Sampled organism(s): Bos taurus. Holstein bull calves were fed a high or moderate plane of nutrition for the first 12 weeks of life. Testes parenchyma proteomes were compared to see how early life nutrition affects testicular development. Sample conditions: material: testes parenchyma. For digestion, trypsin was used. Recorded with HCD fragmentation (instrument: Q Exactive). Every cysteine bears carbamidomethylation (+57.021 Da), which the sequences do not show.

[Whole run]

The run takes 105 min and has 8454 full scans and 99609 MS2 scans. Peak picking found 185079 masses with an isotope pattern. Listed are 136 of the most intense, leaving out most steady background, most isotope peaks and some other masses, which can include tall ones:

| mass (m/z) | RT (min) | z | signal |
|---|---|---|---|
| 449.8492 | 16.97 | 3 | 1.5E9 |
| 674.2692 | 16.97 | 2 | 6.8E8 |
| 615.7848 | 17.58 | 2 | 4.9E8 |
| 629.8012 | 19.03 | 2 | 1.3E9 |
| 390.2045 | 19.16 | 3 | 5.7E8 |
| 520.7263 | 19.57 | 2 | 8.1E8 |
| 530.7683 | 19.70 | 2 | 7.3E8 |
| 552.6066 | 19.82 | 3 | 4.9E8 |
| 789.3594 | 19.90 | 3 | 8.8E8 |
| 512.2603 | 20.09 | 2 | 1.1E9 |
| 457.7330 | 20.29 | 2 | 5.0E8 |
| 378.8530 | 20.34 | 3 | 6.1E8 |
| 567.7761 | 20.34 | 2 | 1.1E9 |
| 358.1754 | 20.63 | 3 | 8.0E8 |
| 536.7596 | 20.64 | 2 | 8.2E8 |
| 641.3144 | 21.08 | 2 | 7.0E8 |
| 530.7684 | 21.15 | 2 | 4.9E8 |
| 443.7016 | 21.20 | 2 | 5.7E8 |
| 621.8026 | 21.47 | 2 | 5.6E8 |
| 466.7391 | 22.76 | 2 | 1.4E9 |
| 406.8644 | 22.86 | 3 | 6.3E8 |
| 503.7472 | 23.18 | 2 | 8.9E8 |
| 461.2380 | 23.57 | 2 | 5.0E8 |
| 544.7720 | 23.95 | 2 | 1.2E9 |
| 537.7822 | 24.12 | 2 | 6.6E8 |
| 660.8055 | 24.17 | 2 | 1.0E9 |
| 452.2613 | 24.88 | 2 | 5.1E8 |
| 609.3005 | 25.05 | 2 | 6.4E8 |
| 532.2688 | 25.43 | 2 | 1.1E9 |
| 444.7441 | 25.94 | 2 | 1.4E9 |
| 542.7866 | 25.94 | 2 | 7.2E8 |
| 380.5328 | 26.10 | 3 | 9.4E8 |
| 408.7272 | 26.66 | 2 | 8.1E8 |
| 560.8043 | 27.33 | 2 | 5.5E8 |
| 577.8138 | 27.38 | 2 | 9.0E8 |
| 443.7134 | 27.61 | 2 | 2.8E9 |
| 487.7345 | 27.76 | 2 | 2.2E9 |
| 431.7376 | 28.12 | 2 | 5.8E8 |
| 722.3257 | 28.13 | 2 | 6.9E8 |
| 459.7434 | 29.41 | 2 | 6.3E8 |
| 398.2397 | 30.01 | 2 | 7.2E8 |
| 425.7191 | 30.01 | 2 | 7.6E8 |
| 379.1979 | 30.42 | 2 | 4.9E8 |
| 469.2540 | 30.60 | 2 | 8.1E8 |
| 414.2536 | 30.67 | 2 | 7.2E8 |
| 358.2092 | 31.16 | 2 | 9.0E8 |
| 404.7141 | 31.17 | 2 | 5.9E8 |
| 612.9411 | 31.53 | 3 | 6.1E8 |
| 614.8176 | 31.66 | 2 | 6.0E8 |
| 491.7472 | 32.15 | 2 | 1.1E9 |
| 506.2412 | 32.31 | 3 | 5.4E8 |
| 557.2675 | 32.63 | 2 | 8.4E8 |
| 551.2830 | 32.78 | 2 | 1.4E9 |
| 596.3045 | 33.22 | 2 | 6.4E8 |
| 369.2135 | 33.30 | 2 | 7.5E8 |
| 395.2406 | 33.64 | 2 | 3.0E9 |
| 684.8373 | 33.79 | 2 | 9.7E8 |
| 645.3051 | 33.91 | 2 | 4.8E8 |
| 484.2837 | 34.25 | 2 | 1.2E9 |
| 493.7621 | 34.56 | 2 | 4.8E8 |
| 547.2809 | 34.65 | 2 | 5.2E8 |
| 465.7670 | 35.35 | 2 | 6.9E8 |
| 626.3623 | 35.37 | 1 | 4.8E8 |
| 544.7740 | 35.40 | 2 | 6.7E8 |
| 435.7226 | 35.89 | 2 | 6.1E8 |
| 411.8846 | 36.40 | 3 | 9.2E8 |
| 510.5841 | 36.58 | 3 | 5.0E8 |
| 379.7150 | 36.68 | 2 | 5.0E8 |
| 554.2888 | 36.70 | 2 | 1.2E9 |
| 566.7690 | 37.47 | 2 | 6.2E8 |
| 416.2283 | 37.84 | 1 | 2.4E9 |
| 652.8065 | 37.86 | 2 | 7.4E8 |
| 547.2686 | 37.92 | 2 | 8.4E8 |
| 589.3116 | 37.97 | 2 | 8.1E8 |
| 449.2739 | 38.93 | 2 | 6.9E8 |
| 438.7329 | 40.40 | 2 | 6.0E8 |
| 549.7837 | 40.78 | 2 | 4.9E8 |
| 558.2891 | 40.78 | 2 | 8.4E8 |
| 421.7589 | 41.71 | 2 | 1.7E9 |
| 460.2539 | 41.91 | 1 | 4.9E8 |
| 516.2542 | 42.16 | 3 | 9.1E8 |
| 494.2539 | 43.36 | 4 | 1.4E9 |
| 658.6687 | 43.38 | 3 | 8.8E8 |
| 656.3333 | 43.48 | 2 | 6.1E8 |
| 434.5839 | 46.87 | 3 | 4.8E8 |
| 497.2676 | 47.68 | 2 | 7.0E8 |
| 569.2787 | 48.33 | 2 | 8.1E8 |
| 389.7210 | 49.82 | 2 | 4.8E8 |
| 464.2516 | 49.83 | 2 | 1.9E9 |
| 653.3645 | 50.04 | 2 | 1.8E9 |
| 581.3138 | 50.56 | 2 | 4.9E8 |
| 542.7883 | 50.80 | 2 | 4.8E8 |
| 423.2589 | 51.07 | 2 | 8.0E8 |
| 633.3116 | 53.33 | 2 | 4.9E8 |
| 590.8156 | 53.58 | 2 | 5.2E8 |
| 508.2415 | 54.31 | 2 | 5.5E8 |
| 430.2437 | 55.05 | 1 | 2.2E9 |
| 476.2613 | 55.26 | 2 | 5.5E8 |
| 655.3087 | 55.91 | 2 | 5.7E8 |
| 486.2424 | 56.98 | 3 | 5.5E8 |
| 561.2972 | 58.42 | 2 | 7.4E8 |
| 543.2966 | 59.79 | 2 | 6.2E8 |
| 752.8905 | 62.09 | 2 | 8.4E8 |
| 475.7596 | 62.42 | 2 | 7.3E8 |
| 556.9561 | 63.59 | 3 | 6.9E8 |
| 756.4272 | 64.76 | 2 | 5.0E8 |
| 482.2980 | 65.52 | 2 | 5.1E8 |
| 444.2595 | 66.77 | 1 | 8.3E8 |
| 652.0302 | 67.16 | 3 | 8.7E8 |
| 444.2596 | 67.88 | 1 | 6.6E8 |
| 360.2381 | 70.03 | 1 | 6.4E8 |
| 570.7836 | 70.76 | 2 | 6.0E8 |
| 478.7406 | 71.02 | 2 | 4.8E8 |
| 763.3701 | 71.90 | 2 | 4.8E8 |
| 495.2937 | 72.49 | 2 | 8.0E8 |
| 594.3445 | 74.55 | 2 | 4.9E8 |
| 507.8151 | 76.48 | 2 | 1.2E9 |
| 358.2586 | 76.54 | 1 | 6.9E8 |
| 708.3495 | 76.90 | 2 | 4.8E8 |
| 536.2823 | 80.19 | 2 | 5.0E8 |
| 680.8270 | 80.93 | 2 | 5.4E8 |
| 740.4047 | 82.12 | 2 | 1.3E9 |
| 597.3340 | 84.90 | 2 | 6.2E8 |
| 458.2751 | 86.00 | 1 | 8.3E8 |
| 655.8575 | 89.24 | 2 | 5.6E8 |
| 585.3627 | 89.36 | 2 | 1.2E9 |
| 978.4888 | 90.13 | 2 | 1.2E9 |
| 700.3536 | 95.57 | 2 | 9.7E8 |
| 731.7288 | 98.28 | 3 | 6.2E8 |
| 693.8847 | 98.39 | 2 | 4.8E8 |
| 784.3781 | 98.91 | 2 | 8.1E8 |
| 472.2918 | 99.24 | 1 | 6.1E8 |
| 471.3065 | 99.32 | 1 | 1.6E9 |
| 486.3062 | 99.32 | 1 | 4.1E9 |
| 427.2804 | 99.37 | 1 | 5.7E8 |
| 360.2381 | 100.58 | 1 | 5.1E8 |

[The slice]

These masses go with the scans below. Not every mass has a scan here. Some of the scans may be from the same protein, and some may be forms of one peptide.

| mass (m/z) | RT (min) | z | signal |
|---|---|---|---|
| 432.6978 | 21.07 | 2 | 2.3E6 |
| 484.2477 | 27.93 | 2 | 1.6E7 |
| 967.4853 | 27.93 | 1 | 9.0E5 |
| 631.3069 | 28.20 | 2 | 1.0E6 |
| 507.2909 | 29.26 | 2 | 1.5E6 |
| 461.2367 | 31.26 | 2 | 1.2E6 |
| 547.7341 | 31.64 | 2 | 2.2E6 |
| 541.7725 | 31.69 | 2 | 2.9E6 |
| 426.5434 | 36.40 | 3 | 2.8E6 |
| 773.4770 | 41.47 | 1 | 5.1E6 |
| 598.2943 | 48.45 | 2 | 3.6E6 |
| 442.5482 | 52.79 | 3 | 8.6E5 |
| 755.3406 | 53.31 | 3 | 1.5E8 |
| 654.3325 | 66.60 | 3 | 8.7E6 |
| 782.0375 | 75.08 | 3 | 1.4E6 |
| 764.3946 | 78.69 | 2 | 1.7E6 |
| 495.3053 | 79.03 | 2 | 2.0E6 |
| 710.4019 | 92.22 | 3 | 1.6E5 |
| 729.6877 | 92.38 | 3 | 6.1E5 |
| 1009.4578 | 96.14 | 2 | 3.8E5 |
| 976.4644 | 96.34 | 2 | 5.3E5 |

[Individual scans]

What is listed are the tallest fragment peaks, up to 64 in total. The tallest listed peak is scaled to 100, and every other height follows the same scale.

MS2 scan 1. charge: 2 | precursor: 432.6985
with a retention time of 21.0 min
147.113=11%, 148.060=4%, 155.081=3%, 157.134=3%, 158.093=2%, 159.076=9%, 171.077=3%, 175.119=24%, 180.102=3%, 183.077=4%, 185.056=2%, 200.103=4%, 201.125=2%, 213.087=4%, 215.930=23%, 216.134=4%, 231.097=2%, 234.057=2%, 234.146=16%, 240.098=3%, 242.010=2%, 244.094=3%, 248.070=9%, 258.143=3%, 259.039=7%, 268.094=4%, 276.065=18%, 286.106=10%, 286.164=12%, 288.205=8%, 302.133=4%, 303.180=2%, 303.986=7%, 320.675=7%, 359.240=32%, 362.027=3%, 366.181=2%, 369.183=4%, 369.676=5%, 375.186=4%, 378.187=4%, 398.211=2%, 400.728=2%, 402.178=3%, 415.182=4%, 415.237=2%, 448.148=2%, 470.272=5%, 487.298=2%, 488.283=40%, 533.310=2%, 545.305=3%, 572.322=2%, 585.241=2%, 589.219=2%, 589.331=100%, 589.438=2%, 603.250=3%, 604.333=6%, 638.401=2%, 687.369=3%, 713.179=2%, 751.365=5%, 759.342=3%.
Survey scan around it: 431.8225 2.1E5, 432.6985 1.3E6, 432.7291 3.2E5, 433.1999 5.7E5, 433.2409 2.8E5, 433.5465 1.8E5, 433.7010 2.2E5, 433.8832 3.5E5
What each peak is: y1 = 175.119 | y2 = 288.205 | y3 = 359.240 | y4 = 488.283 | y5 = 589.331 | y6^2+ = 375.186 | b2 = 276.065 | y1-17 = 158.093 | y4-18 = 470.272 | y5-18^2+ = 286.164 | y6-18^2+ = 366.181 | a2 = 248.070 | internal TE-18 = 213.087 | internal TE = 231.097 | internal TEA = 302.133
Proposed peptides:
- DCTEALR - 0.99
From: Translocase of outer mitochondrial membrane 34 (TOMM34, A0ABI0NLH2)

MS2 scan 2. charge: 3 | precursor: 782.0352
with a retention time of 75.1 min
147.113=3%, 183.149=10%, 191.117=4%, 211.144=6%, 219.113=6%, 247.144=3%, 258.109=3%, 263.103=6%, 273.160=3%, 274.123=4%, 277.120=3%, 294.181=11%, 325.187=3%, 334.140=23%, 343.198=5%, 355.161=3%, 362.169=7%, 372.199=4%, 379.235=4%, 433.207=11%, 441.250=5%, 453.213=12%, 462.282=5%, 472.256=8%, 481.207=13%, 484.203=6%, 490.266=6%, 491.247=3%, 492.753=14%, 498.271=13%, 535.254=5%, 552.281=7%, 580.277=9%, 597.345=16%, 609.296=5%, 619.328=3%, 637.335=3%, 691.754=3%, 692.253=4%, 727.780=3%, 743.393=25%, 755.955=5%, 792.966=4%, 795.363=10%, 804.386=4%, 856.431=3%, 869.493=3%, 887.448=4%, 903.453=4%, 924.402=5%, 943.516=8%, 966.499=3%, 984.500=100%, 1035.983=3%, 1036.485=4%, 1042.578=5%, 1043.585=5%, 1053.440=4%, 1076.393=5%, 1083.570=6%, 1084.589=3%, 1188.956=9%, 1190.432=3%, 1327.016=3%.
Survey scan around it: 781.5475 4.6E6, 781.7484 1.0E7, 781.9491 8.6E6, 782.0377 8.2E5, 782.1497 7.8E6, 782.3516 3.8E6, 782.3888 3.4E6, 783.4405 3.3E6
What each peak is: y1 = 147.113 | y8 = 869.493 | y18^2+ = 1035.983 | b2 = 274.123 | y18^2+ M+1 = 1036.485
Proposed peptides:
- ICDEQEQALQEMGLHLSQSK - 0.60
From: RUN and FYVE domain-containing protein 1 (RUFY1, A0AAA9T405), if the peptide is right
Probably co-isolated: AFDFVPPEAVSEQK, 2+, precursor 782.39. Ions: b2 = 219.113 | b3 = 334.140 | b4 = 481.207 | y4 = 491.247 | b5 = 580.277 | y8 = 887.448 | y9 = 984.500 | y10 = 1083.570

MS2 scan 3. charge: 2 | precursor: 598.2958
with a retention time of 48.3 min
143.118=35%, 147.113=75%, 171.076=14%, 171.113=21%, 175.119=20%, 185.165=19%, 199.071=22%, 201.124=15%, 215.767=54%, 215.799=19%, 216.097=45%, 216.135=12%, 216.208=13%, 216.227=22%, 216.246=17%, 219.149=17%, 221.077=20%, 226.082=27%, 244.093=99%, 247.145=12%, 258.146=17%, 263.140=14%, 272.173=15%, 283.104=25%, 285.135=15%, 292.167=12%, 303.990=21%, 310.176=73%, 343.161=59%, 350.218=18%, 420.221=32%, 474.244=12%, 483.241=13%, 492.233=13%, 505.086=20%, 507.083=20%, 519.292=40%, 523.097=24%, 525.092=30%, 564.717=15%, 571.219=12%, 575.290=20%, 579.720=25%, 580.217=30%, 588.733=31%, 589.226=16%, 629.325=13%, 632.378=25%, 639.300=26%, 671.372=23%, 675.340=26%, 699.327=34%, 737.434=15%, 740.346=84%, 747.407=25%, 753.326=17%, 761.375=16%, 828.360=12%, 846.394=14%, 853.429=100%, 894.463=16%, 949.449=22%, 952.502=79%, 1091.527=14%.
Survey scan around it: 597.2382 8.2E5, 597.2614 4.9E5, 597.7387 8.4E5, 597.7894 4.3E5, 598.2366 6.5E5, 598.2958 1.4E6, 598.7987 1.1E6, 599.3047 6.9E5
What each peak is: y1 = 147.113 | y5 = 639.300 | y6 = 740.346 | y7 = 853.429 | y8 = 952.502 | b2 = 244.093 | b3 = 343.161 | y2-18 = 258.146 | b2-18 = 226.082 | a2 = 216.097
Proposed peptides:
- NEVITSFEEK - 0.99
From: RUN and FYVE domain-containing protein 1 (RUFY1, A0AAA9T405)

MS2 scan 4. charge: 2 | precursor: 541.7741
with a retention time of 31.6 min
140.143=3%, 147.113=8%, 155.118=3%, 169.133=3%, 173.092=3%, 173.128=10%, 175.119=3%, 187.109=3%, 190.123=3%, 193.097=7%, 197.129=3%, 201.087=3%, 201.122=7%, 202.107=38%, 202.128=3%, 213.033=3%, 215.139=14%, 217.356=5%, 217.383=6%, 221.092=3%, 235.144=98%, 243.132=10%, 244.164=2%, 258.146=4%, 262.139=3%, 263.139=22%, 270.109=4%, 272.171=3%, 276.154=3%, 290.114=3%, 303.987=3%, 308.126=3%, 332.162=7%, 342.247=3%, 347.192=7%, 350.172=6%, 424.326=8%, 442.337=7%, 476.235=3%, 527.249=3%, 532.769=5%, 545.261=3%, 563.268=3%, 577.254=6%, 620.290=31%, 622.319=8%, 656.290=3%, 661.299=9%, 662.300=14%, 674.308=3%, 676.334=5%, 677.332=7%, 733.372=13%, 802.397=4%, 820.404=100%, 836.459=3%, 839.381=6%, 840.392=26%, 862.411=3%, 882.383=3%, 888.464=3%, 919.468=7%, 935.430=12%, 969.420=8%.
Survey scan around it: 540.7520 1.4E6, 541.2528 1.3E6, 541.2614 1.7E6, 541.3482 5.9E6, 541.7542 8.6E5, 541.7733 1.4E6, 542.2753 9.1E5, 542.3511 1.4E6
What each peak is: y1 = 147.113 | y2 = 276.154 | y3 = 347.192 | y4 = 476.235 | y5 = 563.268 | y6 = 620.290 | y7 = 733.372 | y8 = 820.404 | y9 = 919.468 | b2 = 263.139 | b3 = 350.172 | y2-18 = 258.146 | y5-18 = 545.261 | y8-18 = 802.397 | b3-18 = 332.162 | a2 = 235.144 | precursor-18^2+ = 532.769 | internal EA-28 = 173.092 | internal SL-28 = 173.128 | internal VS = 187.109 | internal EA = 201.087 | internal SL = 201.122
Proposed peptides:
- YVSLGSEAEK - 0.99
From: Leucyl-cystinyl aminopeptidase (LNPEP, A0A3Q1MG97)

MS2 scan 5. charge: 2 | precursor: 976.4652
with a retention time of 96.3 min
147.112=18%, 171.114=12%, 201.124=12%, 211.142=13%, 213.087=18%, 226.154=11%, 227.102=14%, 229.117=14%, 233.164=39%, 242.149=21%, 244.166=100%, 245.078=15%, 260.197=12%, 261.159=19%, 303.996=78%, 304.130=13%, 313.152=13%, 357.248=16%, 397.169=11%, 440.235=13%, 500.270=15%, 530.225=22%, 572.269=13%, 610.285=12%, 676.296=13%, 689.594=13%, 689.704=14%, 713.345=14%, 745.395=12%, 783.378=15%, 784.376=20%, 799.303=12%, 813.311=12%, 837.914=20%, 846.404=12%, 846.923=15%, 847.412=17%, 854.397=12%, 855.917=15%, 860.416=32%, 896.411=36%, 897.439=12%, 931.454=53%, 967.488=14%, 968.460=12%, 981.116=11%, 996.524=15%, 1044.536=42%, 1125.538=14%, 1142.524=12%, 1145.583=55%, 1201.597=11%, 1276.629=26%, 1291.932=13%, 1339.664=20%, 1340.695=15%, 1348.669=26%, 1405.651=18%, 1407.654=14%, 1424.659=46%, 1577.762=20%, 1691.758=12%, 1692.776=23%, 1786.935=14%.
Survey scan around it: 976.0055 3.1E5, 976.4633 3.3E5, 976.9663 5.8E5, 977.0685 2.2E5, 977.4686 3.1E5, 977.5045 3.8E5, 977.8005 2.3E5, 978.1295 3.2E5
What each peak is: y1 = 147.112 | y2 = 244.166 | y3 = 357.248 | y6 = 745.395 | y7 = 860.416 | y8 = 931.454 | y9 = 1044.536 | y10 = 1145.583 | y11 = 1276.629 | y15 = 1691.758 | b2 = 261.159 | b6 = 676.296 | y2-18 = 226.154 | b5-17 = 530.225 | a2 = 233.164
Proposed peptides:
- FLDGNEMTLADCN[Deamidated]LLPK - 0.95
From: Chloride intracellular channel protein 4 (CLIC4, Q9XSA7)

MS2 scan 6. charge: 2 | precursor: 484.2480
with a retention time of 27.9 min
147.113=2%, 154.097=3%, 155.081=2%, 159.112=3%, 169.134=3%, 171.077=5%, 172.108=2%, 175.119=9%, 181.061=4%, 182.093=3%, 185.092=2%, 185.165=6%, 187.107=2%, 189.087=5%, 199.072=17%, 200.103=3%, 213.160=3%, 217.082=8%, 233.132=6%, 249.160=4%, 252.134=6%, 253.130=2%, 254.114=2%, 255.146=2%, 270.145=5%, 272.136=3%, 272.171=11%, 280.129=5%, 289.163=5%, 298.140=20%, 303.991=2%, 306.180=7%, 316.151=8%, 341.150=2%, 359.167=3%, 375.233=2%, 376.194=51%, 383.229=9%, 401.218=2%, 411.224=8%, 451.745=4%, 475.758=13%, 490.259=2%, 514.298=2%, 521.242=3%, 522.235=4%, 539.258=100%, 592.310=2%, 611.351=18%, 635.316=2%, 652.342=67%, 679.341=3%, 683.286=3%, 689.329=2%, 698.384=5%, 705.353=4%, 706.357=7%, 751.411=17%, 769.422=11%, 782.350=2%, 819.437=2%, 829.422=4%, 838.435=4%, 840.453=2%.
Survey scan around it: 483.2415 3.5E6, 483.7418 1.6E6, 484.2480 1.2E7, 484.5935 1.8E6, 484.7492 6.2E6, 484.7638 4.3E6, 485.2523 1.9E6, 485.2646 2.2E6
What each peak is: y1 = 175.119 | y2 = 289.163 | y3 = 376.194 | y4 = 539.258 | y5 = 652.342 | y6 = 751.411 | y7 = 838.435 | b2 = 217.082 | b3 = 316.151 | y2-17 = 272.136 | y3-17 = 359.167 | y4-18 = 521.242 | y4-17 = 522.235 | y5-17 = 635.316 | b2-18 = 199.072 | b3-18 = 298.140 | b4-18 = 411.224 | a2 = 189.087 | internal SV-28 = 159.112 | internal VL-28 = 185.165 | internal SV = 187.107 | internal VL = 213.160
Proposed peptides:
- ESVLYSNR - 0.99
From: Translocase of outer mitochondrial membrane 34 (TOMM34, A0ABI0NLH2)
Probably co-isolated: QAASPLEPR, 2+, precursor 484.76. Ions: b2 = 200.103 | y2 = 272.171 | y4 = 514.298 | y5 = 611.351 | y6 = 698.384 | y7 = 769.422 | y8 = 840.453

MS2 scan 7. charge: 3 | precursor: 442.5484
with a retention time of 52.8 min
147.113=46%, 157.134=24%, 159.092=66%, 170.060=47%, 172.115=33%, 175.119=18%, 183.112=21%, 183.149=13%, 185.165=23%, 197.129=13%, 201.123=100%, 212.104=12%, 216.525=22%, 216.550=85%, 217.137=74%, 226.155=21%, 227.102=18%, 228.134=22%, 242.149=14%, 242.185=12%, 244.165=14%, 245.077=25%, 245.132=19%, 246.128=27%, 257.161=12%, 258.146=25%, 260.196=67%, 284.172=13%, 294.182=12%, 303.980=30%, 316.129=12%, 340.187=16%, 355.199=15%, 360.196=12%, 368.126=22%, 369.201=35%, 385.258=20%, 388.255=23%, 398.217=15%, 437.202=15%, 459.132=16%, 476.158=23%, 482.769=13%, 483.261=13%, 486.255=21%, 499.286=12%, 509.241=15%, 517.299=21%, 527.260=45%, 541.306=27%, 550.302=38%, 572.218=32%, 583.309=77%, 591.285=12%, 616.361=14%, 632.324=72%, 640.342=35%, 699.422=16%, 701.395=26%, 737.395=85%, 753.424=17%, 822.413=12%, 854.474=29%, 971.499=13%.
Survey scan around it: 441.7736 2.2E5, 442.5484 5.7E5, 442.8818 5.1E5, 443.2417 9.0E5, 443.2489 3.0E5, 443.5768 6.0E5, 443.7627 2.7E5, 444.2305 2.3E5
What each peak is: y1 = 147.113 | y2 = 284.172 | y3 = 398.217 | y4 = 527.260 | y5 = 640.342 | y6 = 737.395 | y6^2+ = 369.201 | b2 = 316.129 | b3 = 476.158 | y4-18 = 509.241 | y6-18^2+ = 360.196 | internal PLE = 340.187 | internal PLENH = 591.285 | immonium W = 159.092
Proposed peptides:
- WECLPLENHK - 0.99
From: Translocase of outer mitochondrial membrane 34 (TOMM34, A0ABI0NLH2)
Probably co-isolated: DLKPELDELQK, 3+, precursor 443.24. Ions: y3 = 388.255 | y4 = 517.299 | b5 = 583.309 | y5 = 632.324 | y8 = 971.499

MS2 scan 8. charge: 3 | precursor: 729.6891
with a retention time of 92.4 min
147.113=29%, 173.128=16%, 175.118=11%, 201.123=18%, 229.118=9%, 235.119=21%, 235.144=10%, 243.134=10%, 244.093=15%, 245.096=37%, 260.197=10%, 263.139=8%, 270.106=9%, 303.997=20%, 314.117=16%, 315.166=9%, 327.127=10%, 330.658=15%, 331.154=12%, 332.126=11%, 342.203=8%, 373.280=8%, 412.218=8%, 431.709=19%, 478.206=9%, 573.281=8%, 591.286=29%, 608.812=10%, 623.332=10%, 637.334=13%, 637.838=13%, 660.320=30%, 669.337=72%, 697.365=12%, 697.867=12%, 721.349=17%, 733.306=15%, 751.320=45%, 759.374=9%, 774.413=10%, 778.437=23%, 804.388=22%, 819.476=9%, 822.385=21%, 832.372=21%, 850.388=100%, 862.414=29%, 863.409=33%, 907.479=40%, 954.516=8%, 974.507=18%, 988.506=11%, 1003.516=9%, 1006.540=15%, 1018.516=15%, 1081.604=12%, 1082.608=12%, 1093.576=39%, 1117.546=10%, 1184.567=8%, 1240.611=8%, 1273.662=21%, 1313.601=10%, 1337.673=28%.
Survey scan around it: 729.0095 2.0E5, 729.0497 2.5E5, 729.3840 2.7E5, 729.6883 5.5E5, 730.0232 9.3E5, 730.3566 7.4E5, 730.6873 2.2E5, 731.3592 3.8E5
What each peak is: y1 = 147.113 | y2 = 260.197 | y3 = 373.280 | y6 = 778.437 | y7 = 907.479 | y8 = 1006.540 | y9 = 1093.576 | y10 = 1240.611 | y11 = 1337.673 | y11^2+ = 669.337 | b2 = 235.119 | b4 = 478.206 | b5 = 591.286 | b6 = 751.320 | b7 = 850.388 | y11-64 = 1273.662 | y11-64^2+ = 637.334 | b3-18 = 331.154 | b5-18 = 573.281 | b6-18 = 733.306 | b7-18 = 832.372 | internal VE-28 = 201.123 | internal VE = 229.118 | internal EI = 243.134 | internal NE = 244.093 | internal PM[Oxidation] = 245.096 | internal PM[Oxidation]S-18 = 314.117 | internal PM[Oxidation]S = 332.126 | y11-64^2+ M+1 = 637.838
Proposed peptides:
- HPNEICVPM[Oxidation]SVEFEELLK - 0.99
From: Splicing factor 3a subunit 3 (SF3A3, Q3SWY7)

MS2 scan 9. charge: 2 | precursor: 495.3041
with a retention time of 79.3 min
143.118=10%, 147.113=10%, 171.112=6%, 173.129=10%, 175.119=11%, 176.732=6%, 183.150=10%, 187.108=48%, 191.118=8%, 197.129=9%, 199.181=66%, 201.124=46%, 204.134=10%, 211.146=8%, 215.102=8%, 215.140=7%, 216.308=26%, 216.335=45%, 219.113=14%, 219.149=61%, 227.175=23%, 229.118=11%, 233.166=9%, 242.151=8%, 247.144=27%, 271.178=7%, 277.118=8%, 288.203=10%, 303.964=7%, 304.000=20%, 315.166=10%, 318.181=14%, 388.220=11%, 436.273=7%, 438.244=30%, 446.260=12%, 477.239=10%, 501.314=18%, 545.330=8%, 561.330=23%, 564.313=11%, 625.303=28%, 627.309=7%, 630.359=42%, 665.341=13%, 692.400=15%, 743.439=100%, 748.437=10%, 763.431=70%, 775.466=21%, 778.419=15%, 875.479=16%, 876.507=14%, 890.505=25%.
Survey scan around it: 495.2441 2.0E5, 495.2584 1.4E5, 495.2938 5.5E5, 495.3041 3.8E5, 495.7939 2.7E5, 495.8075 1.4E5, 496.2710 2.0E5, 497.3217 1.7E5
What each peak is: y1 = 147.113 | y2 = 204.134 | y4 = 446.260 | y5 = 545.330 | y6 = 692.400 | y7 = 763.431 | b2 = 227.175 | y2-17 = 187.108 | y3-18 = 315.166 | a2 = 199.181 | internal AFV = 318.181
Proposed peptides:
- IIAFVLEGK - 0.99
From: Trans-golgi network protein 2 (F6RJ01)

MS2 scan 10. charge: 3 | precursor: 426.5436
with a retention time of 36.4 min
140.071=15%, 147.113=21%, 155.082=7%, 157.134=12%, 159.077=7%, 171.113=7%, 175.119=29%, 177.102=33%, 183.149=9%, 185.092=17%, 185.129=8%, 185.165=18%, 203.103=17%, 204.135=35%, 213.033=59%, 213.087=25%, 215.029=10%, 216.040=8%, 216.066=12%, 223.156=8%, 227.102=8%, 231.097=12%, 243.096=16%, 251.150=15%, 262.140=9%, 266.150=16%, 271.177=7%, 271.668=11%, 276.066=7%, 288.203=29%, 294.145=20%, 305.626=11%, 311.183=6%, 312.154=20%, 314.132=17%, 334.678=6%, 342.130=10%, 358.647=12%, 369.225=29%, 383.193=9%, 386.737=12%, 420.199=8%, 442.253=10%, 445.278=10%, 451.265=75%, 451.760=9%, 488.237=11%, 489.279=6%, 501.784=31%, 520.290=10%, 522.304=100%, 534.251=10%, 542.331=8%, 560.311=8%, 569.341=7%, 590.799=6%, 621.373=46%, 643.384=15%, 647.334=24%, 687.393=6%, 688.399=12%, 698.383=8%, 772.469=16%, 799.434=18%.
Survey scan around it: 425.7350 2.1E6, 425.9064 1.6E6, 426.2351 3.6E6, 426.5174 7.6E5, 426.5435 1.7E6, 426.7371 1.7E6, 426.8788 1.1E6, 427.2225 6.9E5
What each peak is: y1 = 147.113 | y2 = 204.135 | y7 = 772.469 | y7^2+ = 386.737 | y9^2+ = 501.784 | b2 = 276.066 | y8-18^2+ = 442.253
Proposed peptides:
- DCTEALRLDGK - 0.99
From: Translocase of outer mitochondrial membrane 34 (TOMM34, A0ABI0NLH2)

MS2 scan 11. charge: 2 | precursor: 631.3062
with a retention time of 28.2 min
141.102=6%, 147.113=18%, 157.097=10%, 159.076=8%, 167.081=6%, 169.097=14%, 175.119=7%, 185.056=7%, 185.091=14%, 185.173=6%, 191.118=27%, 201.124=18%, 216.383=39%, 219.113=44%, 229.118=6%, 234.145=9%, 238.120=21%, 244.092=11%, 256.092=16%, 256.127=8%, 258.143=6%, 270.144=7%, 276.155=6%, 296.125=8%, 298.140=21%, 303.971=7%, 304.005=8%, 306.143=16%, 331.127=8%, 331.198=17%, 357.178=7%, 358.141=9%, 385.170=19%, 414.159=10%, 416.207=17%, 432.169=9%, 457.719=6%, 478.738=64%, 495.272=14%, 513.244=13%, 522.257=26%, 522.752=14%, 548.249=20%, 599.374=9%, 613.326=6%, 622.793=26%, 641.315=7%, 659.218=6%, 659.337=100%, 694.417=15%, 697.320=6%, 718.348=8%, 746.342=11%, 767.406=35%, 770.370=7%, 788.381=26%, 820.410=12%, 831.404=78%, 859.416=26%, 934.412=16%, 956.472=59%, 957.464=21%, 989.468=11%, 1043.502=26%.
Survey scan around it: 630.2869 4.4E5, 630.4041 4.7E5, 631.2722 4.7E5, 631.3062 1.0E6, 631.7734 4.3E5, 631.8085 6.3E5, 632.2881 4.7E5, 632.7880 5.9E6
What each peak is: y1 = 147.113 | y2 = 234.145 | y3 = 331.198 | y7 = 659.337 | y8 = 788.381 | y9 = 859.416 | y10 = 956.472 | y10^2+ = 478.738 | y11 = 1043.502 | y11^2+ = 522.257 | b2 = 219.113 | b3 = 306.143 | y8-18 = 770.370 | y11-18^2+ = 513.244 | a2 = 191.118 | precursor-17^2+ = 622.793 | internal PA-28 = 141.102 | internal SP-28 = 157.097 | internal AS = 159.076 | internal SP-18 = 167.081 | internal PA = 169.097 | internal SP = 185.091 | internal ASP-18 = 238.120 | internal ASP = 256.127 | internal PAE = 298.140 | internal SPAE = 385.170
Proposed peptides:
- FASPAEPSGSPSK - 0.99
From: Ras association (RalGDS/AF-6) and pleckstrin homology domains 1 (RAPH1, A0A3Q1M2Z8)

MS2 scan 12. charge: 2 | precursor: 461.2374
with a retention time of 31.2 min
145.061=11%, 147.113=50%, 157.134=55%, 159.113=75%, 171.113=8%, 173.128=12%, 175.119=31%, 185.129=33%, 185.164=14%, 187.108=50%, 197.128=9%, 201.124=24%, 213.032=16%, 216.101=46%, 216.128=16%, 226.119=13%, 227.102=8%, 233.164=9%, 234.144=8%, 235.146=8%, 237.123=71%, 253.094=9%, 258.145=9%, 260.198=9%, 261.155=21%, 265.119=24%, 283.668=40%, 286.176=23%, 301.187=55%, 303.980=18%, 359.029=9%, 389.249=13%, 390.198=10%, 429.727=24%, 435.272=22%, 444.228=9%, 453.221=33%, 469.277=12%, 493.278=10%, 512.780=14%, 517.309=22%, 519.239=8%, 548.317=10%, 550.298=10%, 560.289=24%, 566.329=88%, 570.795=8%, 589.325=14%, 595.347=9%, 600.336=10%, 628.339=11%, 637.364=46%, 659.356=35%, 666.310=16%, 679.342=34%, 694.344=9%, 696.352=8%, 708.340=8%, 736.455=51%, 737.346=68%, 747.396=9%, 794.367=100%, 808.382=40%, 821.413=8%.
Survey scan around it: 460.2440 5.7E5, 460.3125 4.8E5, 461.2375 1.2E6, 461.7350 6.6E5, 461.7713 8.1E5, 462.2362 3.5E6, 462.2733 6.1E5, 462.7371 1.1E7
What each peak is: y1 = 147.113 | y2 = 261.155 | y5 = 666.310 | y6 = 737.346 | y7 = 808.382 | b2 = 185.129 | a2 = 157.134
Proposed peptides:
- LAAEEFNK - 0.95
From: aldehyde oxidase (AOX4, E1BL62)
Probably co-isolated: KDEDLFR, 2+, precursor 461.74. Ions: y1 = 175.119 | y3 = 435.272 | y4 = 550.298 | y5 = 679.342 | y6 = 794.367

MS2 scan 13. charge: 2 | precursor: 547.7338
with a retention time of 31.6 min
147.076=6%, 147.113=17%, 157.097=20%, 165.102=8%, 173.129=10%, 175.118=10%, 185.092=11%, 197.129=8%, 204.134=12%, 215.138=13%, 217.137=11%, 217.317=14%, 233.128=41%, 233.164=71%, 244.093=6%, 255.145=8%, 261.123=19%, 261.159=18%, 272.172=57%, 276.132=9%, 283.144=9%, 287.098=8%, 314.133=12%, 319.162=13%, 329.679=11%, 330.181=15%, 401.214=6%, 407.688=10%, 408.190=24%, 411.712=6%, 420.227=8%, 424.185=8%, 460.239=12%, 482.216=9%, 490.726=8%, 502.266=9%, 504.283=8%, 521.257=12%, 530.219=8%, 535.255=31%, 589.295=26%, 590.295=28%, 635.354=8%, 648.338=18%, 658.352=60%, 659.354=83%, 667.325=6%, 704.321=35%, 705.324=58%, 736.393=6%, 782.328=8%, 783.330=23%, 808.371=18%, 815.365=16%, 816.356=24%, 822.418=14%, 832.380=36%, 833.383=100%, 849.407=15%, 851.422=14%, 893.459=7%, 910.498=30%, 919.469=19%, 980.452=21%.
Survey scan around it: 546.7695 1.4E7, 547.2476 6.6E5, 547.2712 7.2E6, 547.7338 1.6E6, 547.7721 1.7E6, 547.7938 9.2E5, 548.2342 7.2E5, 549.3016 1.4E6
What each peak is: y1 = 147.113 | y3 = 420.227 | y4 = 535.255 | y5 = 648.338 | y6 = 808.371 | b3 = 287.098
Proposed peptides:
- DGNCIDCIK - 0.90
From: Translocase of outer mitochondrial membrane 34 (TOMM34, A0ABI0NLH2)

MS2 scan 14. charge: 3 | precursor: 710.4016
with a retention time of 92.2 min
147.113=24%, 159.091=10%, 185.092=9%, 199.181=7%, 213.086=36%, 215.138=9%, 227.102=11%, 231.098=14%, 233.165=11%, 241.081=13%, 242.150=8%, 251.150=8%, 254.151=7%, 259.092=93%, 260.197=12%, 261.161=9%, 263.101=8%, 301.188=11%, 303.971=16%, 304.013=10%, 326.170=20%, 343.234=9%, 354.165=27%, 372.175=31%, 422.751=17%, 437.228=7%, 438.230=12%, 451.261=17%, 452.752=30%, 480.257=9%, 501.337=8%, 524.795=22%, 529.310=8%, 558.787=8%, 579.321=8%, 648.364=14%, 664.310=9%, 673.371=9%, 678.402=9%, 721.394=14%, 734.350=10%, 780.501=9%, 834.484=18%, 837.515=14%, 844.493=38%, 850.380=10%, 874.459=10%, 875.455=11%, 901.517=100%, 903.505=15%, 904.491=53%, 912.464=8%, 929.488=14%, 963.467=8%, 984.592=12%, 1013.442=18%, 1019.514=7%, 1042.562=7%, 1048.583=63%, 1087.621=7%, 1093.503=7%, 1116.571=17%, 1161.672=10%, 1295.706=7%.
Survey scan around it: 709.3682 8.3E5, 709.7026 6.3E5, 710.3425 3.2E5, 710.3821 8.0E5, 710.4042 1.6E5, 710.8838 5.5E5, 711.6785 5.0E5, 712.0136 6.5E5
What each peak is: y1 = 147.113 | y3 = 343.234 | y6 = 673.371 | y8 = 929.488 | y9 = 1042.562 | y12 = 1295.706 | y12^2+ = 648.364 | b2 = 251.150 | b4 = 451.261 | b7 = 721.394 | b8 = 834.484 | b11 = 1087.621 | y8-17 = 912.464
Proposed peptides:
- LHLSGVNLPGVLQQGCLPVK - 0.90
From: Ras association (RalGDS/AF-6) and pleckstrin homology domains 1 (RAPH1, A0A3Q1M2Z8)
Probably co-isolated: EEIFGPVM[Oxidation]QILK, 2+, precursor 710.38. Ions: b2 = 259.092 | y2 = 260.197 | b3 = 372.175 | y4 = 501.337 | y7 = 844.493 | y8 = 901.517 | y9 = 1048.583 | y10 = 1161.672

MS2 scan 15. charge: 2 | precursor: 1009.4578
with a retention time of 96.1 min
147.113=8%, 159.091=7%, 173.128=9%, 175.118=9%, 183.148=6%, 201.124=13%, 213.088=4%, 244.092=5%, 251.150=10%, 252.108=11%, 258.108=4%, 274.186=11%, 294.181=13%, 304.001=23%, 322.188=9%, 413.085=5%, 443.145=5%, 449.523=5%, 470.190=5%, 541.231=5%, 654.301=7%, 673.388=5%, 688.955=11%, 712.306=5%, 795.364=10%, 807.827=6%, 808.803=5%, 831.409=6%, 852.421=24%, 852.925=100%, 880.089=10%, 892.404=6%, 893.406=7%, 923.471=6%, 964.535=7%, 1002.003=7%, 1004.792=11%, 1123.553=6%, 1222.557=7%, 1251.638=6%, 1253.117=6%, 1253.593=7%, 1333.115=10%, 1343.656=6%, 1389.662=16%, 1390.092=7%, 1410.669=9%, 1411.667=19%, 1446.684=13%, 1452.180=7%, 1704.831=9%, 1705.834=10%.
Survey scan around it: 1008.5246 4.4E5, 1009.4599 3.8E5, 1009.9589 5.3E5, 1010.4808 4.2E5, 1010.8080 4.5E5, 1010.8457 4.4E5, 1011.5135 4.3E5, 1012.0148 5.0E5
What each peak is: -
Proposed peptides: not identified

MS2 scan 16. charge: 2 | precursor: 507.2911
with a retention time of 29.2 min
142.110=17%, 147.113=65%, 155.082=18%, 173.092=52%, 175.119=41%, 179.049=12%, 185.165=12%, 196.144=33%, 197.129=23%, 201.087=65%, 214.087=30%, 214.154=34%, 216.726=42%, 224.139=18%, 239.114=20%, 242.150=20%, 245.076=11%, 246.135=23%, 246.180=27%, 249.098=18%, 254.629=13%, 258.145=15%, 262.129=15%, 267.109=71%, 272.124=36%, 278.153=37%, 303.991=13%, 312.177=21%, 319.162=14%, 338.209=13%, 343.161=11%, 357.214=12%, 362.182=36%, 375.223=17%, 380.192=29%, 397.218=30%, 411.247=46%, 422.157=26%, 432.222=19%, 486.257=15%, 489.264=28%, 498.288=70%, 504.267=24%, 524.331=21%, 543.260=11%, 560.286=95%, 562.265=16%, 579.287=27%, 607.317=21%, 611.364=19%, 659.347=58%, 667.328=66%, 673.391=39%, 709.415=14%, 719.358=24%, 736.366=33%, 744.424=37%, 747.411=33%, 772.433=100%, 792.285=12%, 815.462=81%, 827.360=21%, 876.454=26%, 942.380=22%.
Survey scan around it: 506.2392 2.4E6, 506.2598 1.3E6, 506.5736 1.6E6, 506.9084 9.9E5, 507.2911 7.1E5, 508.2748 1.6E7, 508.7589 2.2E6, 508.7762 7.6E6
What each peak is: y1 = 175.119 | y3 = 432.222 | y4 = 560.286 | y5 = 659.347 | y6 = 772.433 | b2 = 242.150 | b2-18 = 224.139 | b3-17 = 338.209 | a2 = 214.154 | precursor-18^2+ = 498.288
Proposed peptides:
- QILVQQER - 0.99
From: Leucyl-cystinyl aminopeptidase (LNPEP, A0A3Q1MG97)
Probably co-isolated: AEAALAAAAEK, 2+, precursor 508.28. Ions: y1 = 147.113 | b2 = 201.087 | b3 = 272.124 | b4 = 343.161 | y5 = 489.264 | y7 = 673.391 | y8 = 744.424 | y9 = 815.462

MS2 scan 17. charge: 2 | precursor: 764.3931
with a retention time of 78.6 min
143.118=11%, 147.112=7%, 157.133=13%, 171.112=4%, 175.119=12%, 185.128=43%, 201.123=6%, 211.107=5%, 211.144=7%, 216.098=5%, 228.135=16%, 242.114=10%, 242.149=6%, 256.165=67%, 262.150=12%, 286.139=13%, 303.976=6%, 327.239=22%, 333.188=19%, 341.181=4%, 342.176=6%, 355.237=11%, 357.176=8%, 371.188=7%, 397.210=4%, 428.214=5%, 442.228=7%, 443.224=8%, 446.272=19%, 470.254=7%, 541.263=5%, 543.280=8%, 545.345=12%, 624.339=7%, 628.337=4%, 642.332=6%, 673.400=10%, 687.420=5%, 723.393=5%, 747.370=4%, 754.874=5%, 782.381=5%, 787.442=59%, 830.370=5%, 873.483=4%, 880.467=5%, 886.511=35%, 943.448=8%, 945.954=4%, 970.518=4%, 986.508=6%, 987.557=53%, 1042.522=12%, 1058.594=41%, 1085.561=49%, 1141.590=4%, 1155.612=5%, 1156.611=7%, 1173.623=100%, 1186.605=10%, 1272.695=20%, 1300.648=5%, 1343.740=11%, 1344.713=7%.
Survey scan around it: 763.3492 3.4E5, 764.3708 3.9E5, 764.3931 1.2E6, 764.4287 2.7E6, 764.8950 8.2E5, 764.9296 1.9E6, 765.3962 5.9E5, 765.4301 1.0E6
What each peak is: y1 = 147.112 | y5 = 687.420 | y7 = 873.483 | y9 = 1085.561 | y9^2+ = 543.280 | y10 = 1186.605 | y11 = 1300.648 | b2 = 228.135 | b3 = 342.176 | b4 = 443.224 | b2-17 = 211.107
Proposed peptides:
- LNNTPDADWLQLK - 0.80
From: Solute carrier family 39 member 10 (SLC39A10, F1MM82), if the peptide is right

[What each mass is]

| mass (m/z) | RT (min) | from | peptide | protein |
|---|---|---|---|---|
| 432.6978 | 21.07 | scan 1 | DCTEALR | TOMM34 |
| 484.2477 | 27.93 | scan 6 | ESVLYSNR | TOMM34 |
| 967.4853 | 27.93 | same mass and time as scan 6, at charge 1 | ESVLYSNR | TOMM34 |
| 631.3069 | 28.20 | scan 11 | FASPAEPSGSPSK | RAPH1 |
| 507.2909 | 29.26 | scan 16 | QILVQQER | LNPEP |
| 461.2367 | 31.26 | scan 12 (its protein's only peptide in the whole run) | LAAEEFNK | AOX4 (rests on one peptide) |
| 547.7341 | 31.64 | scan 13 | DGNCIDCIK | TOMM34 |
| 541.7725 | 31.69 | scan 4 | YVSLGSEAEK | LNPEP |
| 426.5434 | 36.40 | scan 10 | DCTEALRLDGK | TOMM34 |
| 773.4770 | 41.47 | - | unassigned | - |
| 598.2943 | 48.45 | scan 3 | NEVITSFEEK | RUFY1 |
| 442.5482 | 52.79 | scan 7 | WECLPLENHK | TOMM34 |
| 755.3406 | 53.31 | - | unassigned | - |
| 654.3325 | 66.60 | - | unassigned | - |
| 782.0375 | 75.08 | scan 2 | ICDEQEQALQEMGLHLSQSK (uncertain) | RUFY1, if the peptide is right |
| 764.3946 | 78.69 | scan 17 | LNNTPDADWLQLK (uncertain) | SLC39A10, if the peptide is right |
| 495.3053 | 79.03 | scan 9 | IIAFVLEGK | Trans-golgi network protein 2 (F6RJ01) |
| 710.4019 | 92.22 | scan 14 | LHLSGVNLPGVLQQGCLPVK | RAPH1 |
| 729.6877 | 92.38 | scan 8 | HPNEICVPM[Oxidation]SVEFEELLK | SF3A3 |
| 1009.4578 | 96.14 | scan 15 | unassigned | - |
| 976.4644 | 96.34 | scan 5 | FLDGNEMTLADCN[Deamidated]LLPK | CLIC4 |

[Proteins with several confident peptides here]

- Scans 1, 6, 7, 10 and 13: 5 peptides of Translocase of outer mitochondrial membrane 34 (TOMM34, A0ABI0NLH2). These scans cover residues 50-57, 64-72, 158-167 and 264-274 of its 324 residues.
- Scans 4 and 16: 2 peptides of Leucyl-cystinyl aminopeptidase (LNPEP, A0A3Q1MG97). These scans cover residues 628-635 and 911-920 of its 1055 residues.
- Scans 11 and 14: 2 peptides of Ras association (RalGDS/AF-6) and pleckstrin homology domains 1 (RAPH1, A0A3Q1M2Z8). These scans cover residues 1041-1053 and 1068-1087 of its 1289 residues.